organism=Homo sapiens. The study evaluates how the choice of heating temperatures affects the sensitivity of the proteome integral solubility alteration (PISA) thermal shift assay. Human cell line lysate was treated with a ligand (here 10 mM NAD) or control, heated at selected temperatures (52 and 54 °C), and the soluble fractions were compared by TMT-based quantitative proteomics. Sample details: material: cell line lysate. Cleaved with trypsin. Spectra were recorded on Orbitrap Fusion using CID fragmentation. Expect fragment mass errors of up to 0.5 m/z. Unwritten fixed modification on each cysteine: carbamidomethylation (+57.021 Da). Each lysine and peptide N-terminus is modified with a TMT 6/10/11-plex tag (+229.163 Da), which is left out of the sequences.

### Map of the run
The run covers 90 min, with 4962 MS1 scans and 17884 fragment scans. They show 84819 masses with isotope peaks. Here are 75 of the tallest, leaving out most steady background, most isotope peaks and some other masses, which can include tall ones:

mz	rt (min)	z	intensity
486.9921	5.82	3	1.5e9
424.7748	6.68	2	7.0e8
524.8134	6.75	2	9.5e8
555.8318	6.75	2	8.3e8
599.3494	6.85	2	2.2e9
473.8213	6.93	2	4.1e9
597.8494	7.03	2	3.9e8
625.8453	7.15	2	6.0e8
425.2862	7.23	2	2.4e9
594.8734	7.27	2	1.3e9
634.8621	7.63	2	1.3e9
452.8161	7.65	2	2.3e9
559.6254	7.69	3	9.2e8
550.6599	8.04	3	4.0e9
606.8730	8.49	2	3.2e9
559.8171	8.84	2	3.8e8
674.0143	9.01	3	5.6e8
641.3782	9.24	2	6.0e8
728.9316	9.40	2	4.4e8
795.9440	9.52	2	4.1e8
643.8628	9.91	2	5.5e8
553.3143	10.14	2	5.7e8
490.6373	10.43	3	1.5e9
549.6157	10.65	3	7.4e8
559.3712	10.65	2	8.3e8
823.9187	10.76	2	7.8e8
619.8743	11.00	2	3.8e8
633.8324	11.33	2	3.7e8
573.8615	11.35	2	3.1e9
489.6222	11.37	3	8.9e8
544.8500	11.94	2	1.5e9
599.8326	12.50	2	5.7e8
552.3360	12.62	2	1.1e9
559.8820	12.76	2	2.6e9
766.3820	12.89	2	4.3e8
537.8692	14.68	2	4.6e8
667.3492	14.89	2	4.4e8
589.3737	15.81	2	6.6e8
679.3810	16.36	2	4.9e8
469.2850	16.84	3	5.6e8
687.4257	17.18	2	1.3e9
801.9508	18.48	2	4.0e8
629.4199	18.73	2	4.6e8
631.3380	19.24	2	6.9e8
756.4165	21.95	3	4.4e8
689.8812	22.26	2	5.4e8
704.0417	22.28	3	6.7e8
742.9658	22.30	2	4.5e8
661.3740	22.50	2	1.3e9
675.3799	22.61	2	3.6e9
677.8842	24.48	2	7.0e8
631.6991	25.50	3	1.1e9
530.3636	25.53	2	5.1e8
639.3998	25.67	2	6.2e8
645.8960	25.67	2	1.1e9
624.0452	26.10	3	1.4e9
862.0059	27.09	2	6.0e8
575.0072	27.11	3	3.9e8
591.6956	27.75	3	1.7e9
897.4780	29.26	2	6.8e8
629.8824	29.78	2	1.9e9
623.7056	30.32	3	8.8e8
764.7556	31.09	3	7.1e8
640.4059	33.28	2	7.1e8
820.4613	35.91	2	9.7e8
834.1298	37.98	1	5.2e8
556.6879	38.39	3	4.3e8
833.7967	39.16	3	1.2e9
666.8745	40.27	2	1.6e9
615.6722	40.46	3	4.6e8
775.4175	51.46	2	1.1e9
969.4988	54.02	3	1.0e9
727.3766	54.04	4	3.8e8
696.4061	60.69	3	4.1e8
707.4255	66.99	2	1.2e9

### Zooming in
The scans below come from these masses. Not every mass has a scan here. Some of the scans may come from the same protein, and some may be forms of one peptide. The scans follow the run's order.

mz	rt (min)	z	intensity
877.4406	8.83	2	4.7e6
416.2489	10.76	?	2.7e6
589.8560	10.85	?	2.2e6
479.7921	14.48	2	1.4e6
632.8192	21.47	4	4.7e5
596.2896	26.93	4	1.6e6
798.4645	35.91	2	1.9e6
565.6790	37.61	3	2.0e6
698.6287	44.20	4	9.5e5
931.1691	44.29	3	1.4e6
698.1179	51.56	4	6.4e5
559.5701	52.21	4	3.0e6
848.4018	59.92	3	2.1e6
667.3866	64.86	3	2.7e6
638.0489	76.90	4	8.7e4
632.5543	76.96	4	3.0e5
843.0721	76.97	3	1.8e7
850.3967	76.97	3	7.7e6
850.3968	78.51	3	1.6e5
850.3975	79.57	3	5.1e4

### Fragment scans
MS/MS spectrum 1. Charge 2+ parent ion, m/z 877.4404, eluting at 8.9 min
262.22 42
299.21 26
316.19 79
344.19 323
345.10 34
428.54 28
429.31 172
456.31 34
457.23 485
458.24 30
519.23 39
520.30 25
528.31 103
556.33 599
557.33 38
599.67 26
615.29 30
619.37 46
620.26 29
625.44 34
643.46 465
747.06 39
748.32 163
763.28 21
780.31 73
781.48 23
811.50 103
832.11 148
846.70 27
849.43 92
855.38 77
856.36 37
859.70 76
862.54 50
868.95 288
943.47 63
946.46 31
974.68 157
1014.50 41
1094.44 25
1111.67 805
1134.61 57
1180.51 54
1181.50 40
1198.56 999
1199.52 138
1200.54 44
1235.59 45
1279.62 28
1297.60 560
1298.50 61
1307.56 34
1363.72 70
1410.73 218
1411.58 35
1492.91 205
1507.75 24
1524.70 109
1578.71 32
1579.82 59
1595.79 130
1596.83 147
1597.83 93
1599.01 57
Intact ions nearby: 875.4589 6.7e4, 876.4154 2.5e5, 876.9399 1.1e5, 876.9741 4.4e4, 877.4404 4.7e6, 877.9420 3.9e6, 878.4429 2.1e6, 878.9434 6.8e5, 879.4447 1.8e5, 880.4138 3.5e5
Top hit: NLVSPAYCTQESR
How sure: near certain
Explained peaks:
| m/z | ion |
|---|---|
| 1198.56 | y_10 |
| 1111.67 | y_9 |
| 556.33 | b_3 |
| 1297.60 | y_11 |
| 457.23 | b_2 |
| 643.46 | b_4 |
| 344.19 | b_1 |
| 1410.73 | y_12 |
| 1492.91 | b_11 |
| 429.31 | a_2 |
| 974.68 | b_7 |
| 1199.52 | y_10+i |
| 528.31 | a_3 |
| 811.50 | b_6 |
| 316.19 | a_1 |
| 780.31 | y_6 |
| 1363.72 | b_10 |
| 943.47 | y_7 |
| 1298.50 | y_11+i |
| 1579.82 | b_12 |
| 1134.61 | b_8 |
| 1180.51 | y_10-18 |
| 1235.59 | b_9 |
| 262.22 | y_2 |
| 1014.50 | y_8 |
| 519.23 | y_4 |
| 557.33 | b_3+i |
| 1411.58 | y_12+i |
| 625.44 | b_4-18 |
| 458.24 | b_2+i |
| 1279.62 | y_11-18 |
| 1094.44 | y_9-17 |
| 781.48 | y_6+i |
| 763.28 | y_6-17 |

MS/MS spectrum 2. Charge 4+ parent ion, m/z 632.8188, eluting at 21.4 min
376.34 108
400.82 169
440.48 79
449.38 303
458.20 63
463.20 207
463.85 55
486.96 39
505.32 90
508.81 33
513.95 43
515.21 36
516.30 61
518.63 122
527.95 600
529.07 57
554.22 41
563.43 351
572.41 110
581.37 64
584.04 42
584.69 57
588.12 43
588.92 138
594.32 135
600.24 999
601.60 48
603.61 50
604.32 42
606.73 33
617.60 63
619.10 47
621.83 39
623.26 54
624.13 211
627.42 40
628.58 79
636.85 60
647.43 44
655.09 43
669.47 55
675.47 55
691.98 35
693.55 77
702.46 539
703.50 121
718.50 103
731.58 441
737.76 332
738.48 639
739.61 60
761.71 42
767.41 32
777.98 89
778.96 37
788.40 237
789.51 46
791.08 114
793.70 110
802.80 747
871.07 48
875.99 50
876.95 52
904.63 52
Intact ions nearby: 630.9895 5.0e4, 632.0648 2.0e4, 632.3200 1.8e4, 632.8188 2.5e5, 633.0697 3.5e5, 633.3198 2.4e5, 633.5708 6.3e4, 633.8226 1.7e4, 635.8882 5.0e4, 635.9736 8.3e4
Top hit: VEGTDGHEAFLLTEGSEEK + a sodium ion in place of a proton (+21.982 Da) (site open)
How sure: very likely
Explained peaks:
| m/z | ion |
|---|---|
| 600.24 | y_14^3 |
| 802.80 | y_12^2 |
| 527.95 | b_8^2 |
| 702.46 | y_10^2 |
| 731.58 | b_5 |
| 563.43 | b_9^2 |
| 737.76 | y_11^2 |
| 788.40 | b_6 |
| 463.20 | b_7^2 |
| 572.41 | y_8^2 |
| 376.34 | y_1 |
| 505.32 | y_2 |
| 458.20 | b_2 |
| 789.51 | b_6+i |
| 515.21 | b_3 |

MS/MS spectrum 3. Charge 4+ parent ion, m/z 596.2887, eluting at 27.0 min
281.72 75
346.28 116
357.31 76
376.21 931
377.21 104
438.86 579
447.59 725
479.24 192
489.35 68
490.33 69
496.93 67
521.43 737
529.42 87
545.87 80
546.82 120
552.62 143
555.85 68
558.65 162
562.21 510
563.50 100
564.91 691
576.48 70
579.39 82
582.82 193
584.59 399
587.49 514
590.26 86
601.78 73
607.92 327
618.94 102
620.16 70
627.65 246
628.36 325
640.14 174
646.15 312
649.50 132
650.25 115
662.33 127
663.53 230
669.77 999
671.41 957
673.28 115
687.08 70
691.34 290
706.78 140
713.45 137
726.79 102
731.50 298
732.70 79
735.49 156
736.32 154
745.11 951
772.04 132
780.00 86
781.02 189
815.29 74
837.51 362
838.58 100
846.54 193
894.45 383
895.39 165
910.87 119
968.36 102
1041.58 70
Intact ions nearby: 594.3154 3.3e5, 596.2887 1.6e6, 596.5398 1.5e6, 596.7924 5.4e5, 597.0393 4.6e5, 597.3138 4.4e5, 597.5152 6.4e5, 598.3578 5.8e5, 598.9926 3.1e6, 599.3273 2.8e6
Top hit: EGITTYFSGNCTMEDAK
How sure: near certain
Explained peaks:
| m/z | ion |
|---|---|
| 671.41 | y_10^2 |
| 745.11 | y_11^2 |
| 376.21 | y_1 |
| 564.91 | b_8^2 |
| 562.21 | y_3 |
| 894.45 | b_6 |
| 837.51 | b_13-18^2 |
| 731.50 | b_5 |
| 691.34 | y_4 |
| 627.65 | y_9^2 |
| 846.54 | b_13^2 |
| 781.02 | b_12^2 |
| 895.39 | b_6+i |
| 713.45 | b_5-18 |
| 772.04 | b_12-18^2 |
| 910.87 | b_14^2 |
| 346.28 | y_4^2 |
| 650.25 | b_10^2 |
| 673.28 | y_4-18 |
| 377.21 | y_1+i |
| 968.36 | b_15^2 |
| 529.42 | b_3 |
| 281.72 | y_3^2 |
| 1041.58 | b_7 |
| 555.85 | b_8-18^2 |

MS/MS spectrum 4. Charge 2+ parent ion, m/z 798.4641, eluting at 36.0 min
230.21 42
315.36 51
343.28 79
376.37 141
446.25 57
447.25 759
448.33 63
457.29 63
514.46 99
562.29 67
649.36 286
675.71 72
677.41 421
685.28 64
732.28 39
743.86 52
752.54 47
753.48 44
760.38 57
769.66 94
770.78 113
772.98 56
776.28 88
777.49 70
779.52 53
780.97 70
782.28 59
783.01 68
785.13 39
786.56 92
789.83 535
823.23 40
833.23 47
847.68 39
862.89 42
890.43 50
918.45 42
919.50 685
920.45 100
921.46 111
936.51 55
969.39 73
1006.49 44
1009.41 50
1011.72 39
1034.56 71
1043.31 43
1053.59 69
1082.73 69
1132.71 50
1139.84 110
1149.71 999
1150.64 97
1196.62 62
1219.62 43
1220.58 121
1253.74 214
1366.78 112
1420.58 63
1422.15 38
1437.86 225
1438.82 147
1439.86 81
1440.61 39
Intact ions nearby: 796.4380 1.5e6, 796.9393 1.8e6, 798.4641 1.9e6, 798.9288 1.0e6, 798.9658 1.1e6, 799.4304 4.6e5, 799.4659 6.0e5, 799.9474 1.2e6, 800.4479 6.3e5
Top hit: LNGYPFLDAK
How sure: near certain
Explained peaks:
| m/z | ion |
|---|---|
| 1149.71 | b_8 |
| 447.25 | y_2 |
| 919.50 | y_6 |
| 789.83 | parent-18^2 |
| 677.41 | b_4 |
| 649.36 | a_4 |
| 1253.74 | y_9 |
| 376.37 | y_1 |
| 1220.58 | b_9 |
| 921.46 | b_6 |
| 1139.84 | y_8 |
| 920.45 | y_6+i |
| 514.46 | b_3 |
| 1150.64 | b_8+i |
| 343.28 | b_1 |
| 1034.56 | b_7 |
| 1082.73 | y_7 |
| 562.29 | y_3 |
| 457.29 | b_2 |
| 448.33 | y_2+i |
| 315.36 | a_1 |
| 1132.71 | b_8-17 |

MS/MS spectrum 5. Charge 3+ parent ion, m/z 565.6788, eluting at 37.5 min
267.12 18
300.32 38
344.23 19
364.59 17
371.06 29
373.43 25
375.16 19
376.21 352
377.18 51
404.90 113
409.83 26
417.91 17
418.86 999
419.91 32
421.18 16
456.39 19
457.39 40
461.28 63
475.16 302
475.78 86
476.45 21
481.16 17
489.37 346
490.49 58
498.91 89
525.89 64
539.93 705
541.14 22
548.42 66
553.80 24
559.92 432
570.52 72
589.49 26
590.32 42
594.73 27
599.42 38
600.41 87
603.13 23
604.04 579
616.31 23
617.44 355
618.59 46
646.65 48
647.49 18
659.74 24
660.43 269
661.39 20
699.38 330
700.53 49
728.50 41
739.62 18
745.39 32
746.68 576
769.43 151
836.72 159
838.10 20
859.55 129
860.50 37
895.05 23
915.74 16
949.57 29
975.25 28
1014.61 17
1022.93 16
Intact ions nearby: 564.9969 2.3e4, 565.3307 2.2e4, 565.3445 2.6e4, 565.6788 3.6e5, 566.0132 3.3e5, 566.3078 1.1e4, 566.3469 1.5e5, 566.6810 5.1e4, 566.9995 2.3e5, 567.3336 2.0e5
Top hit: NILEHLEQLK
How sure: near certain
Explained peaks:
| m/z | ion |
|---|---|
| 418.86 | b_5^2 |
| 539.93 | b_7^2 |
| 604.04 | b_8^2 |
| 746.68 | y_4 |
| 559.92 | parent-18^3 |
| 617.44 | y_3 |
| 376.21 | y_1 |
| 489.37 | y_2 |
| 699.38 | b_4 |
| 475.16 | b_6^2 |
| 660.43 | b_9^2 |
| 836.72 | b_5 |
| 859.55 | y_5 |
| 498.91 | y_6^2 |
| 600.41 | y_3-17 |
| 570.52 | b_3 |
| 490.49 | y_2+i |
| 377.18 | y_1+i |
| 700.53 | b_4+i |
| 618.59 | y_3+i |
| 728.50 | y_4-18 |
| 457.39 | b_2 |
| 599.42 | y_3-18 |
| 860.50 | y_5+i |
| 949.57 | b_6 |

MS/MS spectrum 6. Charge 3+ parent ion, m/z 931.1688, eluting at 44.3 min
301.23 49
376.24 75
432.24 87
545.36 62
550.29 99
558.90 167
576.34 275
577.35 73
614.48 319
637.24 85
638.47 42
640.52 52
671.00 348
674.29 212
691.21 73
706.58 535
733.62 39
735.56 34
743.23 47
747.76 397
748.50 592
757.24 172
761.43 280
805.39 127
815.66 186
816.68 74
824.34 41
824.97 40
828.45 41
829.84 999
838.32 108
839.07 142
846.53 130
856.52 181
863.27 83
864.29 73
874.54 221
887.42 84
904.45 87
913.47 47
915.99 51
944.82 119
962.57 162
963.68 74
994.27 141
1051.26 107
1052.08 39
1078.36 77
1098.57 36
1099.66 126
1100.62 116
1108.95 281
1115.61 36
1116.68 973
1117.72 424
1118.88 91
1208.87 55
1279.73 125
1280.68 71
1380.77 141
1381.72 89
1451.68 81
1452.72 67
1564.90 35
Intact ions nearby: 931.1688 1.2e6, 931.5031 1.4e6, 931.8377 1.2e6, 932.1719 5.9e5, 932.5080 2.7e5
Top hit: EYDLIVHQLATYPDVNN(+0.98)SIK
How sure: very likely
Explained peaks:
| m/z | ion |
|---|---|
| 1116.68 | y_8 |
| 706.58 | b_10^2 |
| 1117.72 | y_8+i |
| 671.00 | b_9^2 |
| 614.48 | b_8^2 |
| 1108.95 | b_17^2 |
| 576.34 | y_3 |
| 757.24 | b_11^2 |
| 558.90 | y_8^2 |
| 962.57 | b_6 |
| 994.27 | b_15^2 |
| 1380.77 | y_10 |
| 846.53 | b_5-17 or y_13^2 |
| 805.39 | y_5 |
| 1279.73 | y_9 |
| 944.82 | b_14^2 |
| 1051.26 | b_16^2 |
| 550.29 | b_7^2 |
| 1381.72 | y_10+i |
| 904.45 | y_6 |
| 432.24 | b_5^2 |
| 637.24 | b_3 |
| 887.42 | b_13^2 or y_6-17 |
| 1451.68 | y_11 |
| 1078.36 | y_17^2 |
| 376.24 | y_1 |
| 963.68 | b_6+i |
| 577.35 | y_3+i |
| 1280.68 | y_9+i |
| 1452.72 | y_11+i |
| 640.52 | y_9^2 |
| 1098.57 | y_8-18 |
| 1564.90 | y_12 |

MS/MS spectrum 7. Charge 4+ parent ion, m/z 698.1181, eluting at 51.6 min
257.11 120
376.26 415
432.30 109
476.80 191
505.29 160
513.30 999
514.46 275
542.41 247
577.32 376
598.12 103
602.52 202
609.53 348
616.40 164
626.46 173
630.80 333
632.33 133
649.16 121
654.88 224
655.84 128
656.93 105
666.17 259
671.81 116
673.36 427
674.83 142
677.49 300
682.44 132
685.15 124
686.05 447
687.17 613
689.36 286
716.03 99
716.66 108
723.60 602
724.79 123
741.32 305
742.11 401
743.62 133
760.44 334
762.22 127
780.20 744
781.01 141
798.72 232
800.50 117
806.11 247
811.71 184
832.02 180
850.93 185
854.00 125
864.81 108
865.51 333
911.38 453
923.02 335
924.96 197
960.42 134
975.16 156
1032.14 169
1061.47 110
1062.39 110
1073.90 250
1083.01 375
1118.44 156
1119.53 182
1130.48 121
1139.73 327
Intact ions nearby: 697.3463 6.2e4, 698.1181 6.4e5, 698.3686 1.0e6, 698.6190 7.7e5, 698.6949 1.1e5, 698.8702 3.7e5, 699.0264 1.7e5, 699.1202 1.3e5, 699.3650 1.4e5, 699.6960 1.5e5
Top hit: GDSLASWDGILDLPEQNTIHK, carrying a sodium ion in place of a proton (+21.982 Da) at an undetermined site
How sure: very likely
Explained peaks:
| m/z | ion |
|---|---|
| 513.30 | y_2 |
| 780.20 | y_11^2 |
| 723.60 | y_10^2 |
| 911.38 | b_15^2 |
| 673.36 | b_5 |
| 376.26 | y_1 |
| 577.32 | y_13^3 |
| 1083.01 | b_18^2 |
| 760.44 | b_6 |
| 677.49 | y_15^3 |
| 514.46 | y_2+i |
| 626.46 | y_3 |
| 1032.14 | b_17^2 |
| 616.40 | b_10^2 |
| 975.16 | b_16^2 |
| 1118.44 | b_9 |
| 1061.47 | b_8 |
| 864.81 | y_13^2 |

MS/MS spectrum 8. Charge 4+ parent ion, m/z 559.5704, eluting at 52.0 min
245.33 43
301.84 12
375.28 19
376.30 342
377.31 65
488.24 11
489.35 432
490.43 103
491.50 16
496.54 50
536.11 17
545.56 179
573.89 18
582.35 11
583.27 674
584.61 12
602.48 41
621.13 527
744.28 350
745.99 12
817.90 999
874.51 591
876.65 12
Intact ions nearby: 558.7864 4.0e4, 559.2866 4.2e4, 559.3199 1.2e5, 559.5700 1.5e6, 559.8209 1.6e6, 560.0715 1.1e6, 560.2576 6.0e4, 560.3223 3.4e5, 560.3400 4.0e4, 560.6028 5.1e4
Top hit: FDLQVEHPYQFLLK
How sure: very likely
Explained peaks:
| m/z | ion |
|---|---|
| 817.90 | b_11^2 |
| 489.35 | y_2 |
| 744.28 | b_10^2 |
| 376.30 | y_1 |
| 545.56 | b_11^3 |
| 490.43 | y_2+i |
| 245.33 | y_2^2 |
| 602.48 | y_3 |

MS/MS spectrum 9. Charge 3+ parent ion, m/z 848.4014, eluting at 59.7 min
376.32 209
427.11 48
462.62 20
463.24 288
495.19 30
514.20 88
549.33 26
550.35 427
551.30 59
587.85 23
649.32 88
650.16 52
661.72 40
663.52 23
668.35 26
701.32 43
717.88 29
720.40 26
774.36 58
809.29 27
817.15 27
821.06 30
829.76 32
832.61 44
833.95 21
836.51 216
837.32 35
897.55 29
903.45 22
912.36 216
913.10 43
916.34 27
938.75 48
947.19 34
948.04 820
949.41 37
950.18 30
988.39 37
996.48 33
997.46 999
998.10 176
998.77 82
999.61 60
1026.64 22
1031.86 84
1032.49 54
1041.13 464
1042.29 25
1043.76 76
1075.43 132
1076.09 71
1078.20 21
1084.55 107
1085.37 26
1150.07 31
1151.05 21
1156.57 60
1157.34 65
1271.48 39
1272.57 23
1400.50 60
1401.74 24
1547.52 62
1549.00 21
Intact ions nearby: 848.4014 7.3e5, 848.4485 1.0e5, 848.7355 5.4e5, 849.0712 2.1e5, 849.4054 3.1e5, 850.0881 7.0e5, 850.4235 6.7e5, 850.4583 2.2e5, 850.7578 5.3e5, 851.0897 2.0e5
Top hit: GSEYDDFLDEFM(+15.99)EAVSSK
How sure: near certain
Explained peaks:
| m/z | ion |
|---|---|
| 997.46 | b_15^2 |
| 948.04 | b_14^2 |
| 1041.13 | b_16^2 |
| 550.35 | y_3 |
| 463.24 | y_2 |
| 912.36 | b_13^2 |
| 376.32 | y_1 |
| 1075.43 | b_17-18^2 |
| 1084.55 | b_17^2 |
| 649.32 | y_4 |
| 1031.86 | b_16-18^2 |
| 1547.52 | b_11 |
| 1156.57 | b_8 |
| 1400.50 | b_10 |
| 551.30 | y_3+i |
| 774.36 | b_11^2 |
| 1271.48 | b_9 |
| 996.48 | y_7 |
| 720.40 | y_5 |

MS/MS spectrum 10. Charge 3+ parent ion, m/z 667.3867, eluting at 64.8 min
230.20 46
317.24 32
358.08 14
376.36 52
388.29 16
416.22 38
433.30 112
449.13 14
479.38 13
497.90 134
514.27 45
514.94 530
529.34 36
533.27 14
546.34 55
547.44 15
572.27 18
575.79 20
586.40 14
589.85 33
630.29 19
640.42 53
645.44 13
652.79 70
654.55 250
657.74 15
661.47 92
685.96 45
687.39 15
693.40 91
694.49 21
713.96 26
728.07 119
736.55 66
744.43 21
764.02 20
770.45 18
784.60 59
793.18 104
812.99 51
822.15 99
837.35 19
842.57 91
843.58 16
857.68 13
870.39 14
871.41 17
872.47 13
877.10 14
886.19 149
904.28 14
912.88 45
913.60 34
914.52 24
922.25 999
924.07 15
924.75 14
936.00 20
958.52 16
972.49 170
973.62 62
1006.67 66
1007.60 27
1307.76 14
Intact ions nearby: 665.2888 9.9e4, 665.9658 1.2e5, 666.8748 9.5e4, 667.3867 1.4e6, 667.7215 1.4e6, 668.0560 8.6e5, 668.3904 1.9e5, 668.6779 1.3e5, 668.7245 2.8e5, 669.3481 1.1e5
Top hit: SVLTGGLDALEFIGK and a sodium ion in place of a proton (+21.982 Da), position not fixed by the fragments
How sure: very likely
Explained peaks:
| m/z | ion |
|---|---|
| 654.55 | b_11^2 |
| 497.90 | b_8^2 |
| 728.07 | b_12^2 |
| 433.30 | y_2 |
| 793.18 | y_13^2 |
| 661.47 | parent-18^3 |
| 693.40 | y_4 |
| 842.57 | y_14^2 |
| 1006.67 | y_7 |
| 736.55 | y_12^2 |
| 546.34 | y_3 |
| 376.36 | y_1 |
| 812.99 | b_14^2 |
| 685.96 | y_11^2 |
| 589.85 | b_10^2 |
| 317.24 | b_1 |
| 1007.60 | y_7+i |
| 694.49 | y_4+i |
| 744.43 | b_6 |
| 547.44 | y_3+i |

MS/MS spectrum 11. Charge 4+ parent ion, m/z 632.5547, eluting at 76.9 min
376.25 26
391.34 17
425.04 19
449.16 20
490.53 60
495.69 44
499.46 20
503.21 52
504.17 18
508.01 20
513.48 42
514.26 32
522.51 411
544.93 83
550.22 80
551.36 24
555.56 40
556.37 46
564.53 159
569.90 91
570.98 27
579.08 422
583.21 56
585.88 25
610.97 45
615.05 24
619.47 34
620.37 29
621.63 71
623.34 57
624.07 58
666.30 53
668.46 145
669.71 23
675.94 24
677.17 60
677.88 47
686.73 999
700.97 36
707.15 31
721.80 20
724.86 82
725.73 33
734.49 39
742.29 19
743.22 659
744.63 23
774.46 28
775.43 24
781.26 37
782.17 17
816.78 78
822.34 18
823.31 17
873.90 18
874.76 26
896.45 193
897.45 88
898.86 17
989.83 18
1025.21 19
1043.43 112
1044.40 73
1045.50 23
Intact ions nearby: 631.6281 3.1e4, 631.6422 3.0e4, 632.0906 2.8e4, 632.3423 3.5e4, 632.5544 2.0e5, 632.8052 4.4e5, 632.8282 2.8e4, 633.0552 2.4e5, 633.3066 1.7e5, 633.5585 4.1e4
Top hit: GSEYDDFLDEFMEAVSSK
How sure: near certain
Explained peaks:
| m/z | ion |
|---|---|
| 686.73 | y_10^2 |
| 743.22 | y_11^2 |
| 579.08 | b_8^2 |
| 522.51 | b_7^2 |
| 896.45 | b_6 |
| 564.53 | y_8^2 |
| 1043.43 | b_7 |
| 897.45 | b_6+i |
| 550.22 | y_3 |
| 1044.40 | b_7+i |
| 666.30 | b_4 |
| 503.21 | b_3 |
| 781.26 | b_5 |
| 376.25 | y_1 |
| 551.36 | y_3+i |
| 504.17 | b_3+i |
| 782.17 | b_5+i |

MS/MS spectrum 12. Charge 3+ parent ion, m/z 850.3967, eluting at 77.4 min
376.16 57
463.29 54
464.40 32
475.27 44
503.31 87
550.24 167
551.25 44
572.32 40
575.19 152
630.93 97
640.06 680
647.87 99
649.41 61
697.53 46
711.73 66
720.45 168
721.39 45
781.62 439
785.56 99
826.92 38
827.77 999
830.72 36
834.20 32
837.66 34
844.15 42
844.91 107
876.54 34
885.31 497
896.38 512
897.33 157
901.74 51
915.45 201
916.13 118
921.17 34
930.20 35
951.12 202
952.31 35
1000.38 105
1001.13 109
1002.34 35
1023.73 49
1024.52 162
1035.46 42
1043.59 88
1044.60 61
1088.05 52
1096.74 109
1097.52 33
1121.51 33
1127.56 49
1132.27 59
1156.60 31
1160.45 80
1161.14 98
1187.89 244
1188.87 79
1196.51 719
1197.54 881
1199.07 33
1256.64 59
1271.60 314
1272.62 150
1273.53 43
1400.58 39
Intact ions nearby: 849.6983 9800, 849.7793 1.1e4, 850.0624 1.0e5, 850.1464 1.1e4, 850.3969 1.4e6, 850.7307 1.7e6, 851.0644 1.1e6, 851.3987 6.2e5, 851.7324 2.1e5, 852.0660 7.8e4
Compared with scan 11, the neutral mass is about 21.98 Da heavier. The peaks in common include scan 11's b_3, b_6, b_7, y_1 and y_3. Shifted by that mass, divided by the ion's charge: that scan's y_10^2 to 697.53.
Top hit: GSEYDDFLDEFMEAVSSK plus a sodium ion in place of a proton (+21.982 Da), site not determined
How sure: very likely
Explained peaks:
| m/z | ion |
|---|---|
| 827.77 | y_12^2 |
| 640.06 | y_9^2 |
| 896.38 | b_6 |
| 885.31 | y_13^2 |
| 1271.60 | b_9 |
| 951.12 | b_14^2 |
| 915.45 | b_13^2 |
| 720.45 | y_5 |
| 550.24 | y_3 |
| 897.33 | b_6+i |
| 1272.62 | b_9+i |
| 1000.38 | b_15^2 |
| 630.93 | y_9-18^2 |
| 1043.59 | b_7 |
| 503.31 | b_3 |
| 649.41 | y_4 |
| 1044.60 | b_7+i |
| 1132.27 | y_17^2 |
| 376.16 | y_1 |
| 463.29 | y_2 |
| 697.53 | y_10^2 |
| 721.39 | y_5+i |
| 475.27 | a_3 |
| 551.25 | y_3+i |
| 1400.58 | b_10 |
| 1156.60 | b_8 |

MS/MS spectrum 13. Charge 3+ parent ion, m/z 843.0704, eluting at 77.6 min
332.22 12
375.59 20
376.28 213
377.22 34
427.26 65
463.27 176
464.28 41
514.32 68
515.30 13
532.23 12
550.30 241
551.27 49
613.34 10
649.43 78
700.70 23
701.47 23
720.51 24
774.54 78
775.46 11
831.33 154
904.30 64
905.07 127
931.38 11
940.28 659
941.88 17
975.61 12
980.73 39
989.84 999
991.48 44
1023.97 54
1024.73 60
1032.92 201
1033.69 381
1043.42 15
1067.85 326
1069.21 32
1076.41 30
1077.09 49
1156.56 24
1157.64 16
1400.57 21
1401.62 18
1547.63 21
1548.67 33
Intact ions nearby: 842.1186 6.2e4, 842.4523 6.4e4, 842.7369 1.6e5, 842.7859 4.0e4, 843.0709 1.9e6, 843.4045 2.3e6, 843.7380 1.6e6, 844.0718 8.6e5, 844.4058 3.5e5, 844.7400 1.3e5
Same neutral mass as scan 11, at another charge. Recurring here: scan 11's b_7, y_1 and y_3.
Top hit: GSEYDDFLDEFMEAVSSK
How sure: near certain
Explained peaks:
| m/z | ion |
|---|---|
| 989.84 | b_15^2 |
| 940.28 | b_14^2 |
| 1067.85 | b_17-18^2 |
| 550.30 | y_3 |
| 376.28 | y_1 |
| 1032.92 | b_16^2 |
| 463.27 | y_2 |
| 649.43 | y_4 |
| 774.54 | b_11^2 |
| 904.30 | b_13^2 |
| 1023.97 | b_16-18^2 |
| 551.27 | y_3+i |
| 464.28 | y_2+i |
| 377.22 | y_1+i |
| 1076.41 | b_17^2 |
| 720.51 | y_5 |
| 1156.56 | b_8 |
| 700.70 | b_10^2 |
| 1400.57 | b_10 |
| 1547.63 | b_11 |
| 1401.62 | b_10+i |
| 1157.64 | b_8+i |
| 1043.42 | b_7 |

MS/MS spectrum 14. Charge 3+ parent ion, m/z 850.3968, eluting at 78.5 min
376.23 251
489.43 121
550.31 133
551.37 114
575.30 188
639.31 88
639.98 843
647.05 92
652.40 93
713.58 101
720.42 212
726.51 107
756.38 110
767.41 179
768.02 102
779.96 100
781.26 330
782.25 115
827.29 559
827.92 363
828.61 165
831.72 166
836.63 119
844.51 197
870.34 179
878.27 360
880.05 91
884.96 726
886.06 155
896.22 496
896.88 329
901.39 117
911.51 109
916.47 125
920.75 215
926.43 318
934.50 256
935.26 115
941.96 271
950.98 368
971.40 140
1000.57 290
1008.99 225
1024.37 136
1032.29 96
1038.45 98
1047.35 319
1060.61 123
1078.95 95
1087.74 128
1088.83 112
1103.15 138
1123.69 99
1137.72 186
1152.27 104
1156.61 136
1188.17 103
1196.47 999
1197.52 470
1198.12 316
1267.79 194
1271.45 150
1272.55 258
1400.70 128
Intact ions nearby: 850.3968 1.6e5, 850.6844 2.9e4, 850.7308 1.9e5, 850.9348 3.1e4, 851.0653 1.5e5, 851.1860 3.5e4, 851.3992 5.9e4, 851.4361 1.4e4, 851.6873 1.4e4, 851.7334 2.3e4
Top hit: none found

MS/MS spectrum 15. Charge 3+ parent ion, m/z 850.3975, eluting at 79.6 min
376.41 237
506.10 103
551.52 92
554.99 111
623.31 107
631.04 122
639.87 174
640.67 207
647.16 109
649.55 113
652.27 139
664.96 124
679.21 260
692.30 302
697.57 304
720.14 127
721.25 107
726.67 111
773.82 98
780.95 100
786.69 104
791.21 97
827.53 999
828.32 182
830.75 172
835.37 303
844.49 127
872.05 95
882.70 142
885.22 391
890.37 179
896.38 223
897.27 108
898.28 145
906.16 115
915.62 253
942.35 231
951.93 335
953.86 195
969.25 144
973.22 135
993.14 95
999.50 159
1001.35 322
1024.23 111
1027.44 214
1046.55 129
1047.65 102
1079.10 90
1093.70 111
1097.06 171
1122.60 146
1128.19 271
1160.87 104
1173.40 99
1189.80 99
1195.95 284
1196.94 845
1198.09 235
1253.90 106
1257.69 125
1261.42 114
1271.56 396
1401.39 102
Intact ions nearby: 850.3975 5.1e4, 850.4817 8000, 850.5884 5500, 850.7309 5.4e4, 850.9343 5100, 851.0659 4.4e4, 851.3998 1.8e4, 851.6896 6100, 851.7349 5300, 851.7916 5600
Same precursor as scan 12, but 2 min later. A modification may sit on another residue here, which would move the fragments between the two sites. Recurring here: that scan's b_9, b_13^2, y_1, y_4, y_9^2, y_10^2, y_12^2 and y_13^2.
Top hit: GSEYDDFLDEFMEAVSSK plus a sodium ion in place of a proton (+21.982 Da), site not determined
How sure: very likely
Explained peaks:
| m/z | ion |
|---|---|
| 827.53 | y_12^2 |
| 1271.56 | b_9 |
| 885.22 | y_13^2 |
| 697.57 | y_10^2 |
| 915.62 | b_13^2 |
| 376.41 | y_1 |
| 896.38 | b_6 |
| 639.87 | y_9^2 |
| 844.49 | parent-18^3 |
| 649.55 | y_4 |
| 1024.23 | y_15^2 |
| 897.27 | b_6+i |

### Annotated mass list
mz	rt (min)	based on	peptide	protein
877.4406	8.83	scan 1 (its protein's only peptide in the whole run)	NLVSPAYCTQESR	TXLNG (rests on one peptide)
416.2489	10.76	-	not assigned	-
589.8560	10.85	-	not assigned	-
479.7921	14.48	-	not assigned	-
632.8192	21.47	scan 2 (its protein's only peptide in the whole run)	VEGTDGHEAFLLTEGSEEK + a sodium ion in place of a proton (+21.982 Da) (site open)	MFN2 (rests on one peptide)
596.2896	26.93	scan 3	EGITTYFSGNCTMEDAK	DPP3
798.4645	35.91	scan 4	LNGYPFLDAK	CLCN3 (or a close relative)
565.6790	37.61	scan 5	NILEHLEQLK	CLCN3
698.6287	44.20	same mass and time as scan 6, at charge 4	EYDLIVHQLATYPDVNN(+0.98)SIK	VPS26A
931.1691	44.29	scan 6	EYDLIVHQLATYPDVNN(+0.98)SIK	VPS26A
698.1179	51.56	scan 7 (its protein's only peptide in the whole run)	GDSLASWDGILDLPEQNTIHK and a sodium ion in place of a proton (+21.982 Da), position not fixed by the fragments	TBC1D23 (rests on one peptide)
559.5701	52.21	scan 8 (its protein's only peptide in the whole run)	FDLQVEHPYQFLLK	CCNK (rests on one peptide)
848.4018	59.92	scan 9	GSEYDDFLDEFM(+15.99)EAVSSK	ME1
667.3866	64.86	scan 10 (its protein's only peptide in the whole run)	SVLTGGLDALEFIGK with a sodium ion in place of a proton (+21.982 Da) (unlocalised)	FAM114A1 (rests on one peptide)
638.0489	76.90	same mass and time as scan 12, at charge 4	GSEYDDFLDEFMEAVSSK plus a sodium ion in place of a proton (+21.982 Da), site not determined	ME1
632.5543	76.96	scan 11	GSEYDDFLDEFMEAVSSK	ME1
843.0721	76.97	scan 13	GSEYDDFLDEFMEAVSSK	ME1
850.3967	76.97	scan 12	GSEYDDFLDEFMEAVSSK with a sodium ion in place of a proton (+21.982 Da); the site is not settled	ME1
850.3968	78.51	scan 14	not assigned	-
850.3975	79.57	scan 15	GSEYDDFLDEFMEAVSSK with a sodium ion in place of a proton (+21.982 Da) (unlocalised)	ME1

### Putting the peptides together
- Scans 4 and 5: 2 peptides of Isoform 2 of H(+)/Cl(-) exchange transporter 3 (CLCN3, P51790-2). These scans cover residues 636-645 and 799-808 of its 866 residues. 1 of the peptides could also come from a close relative.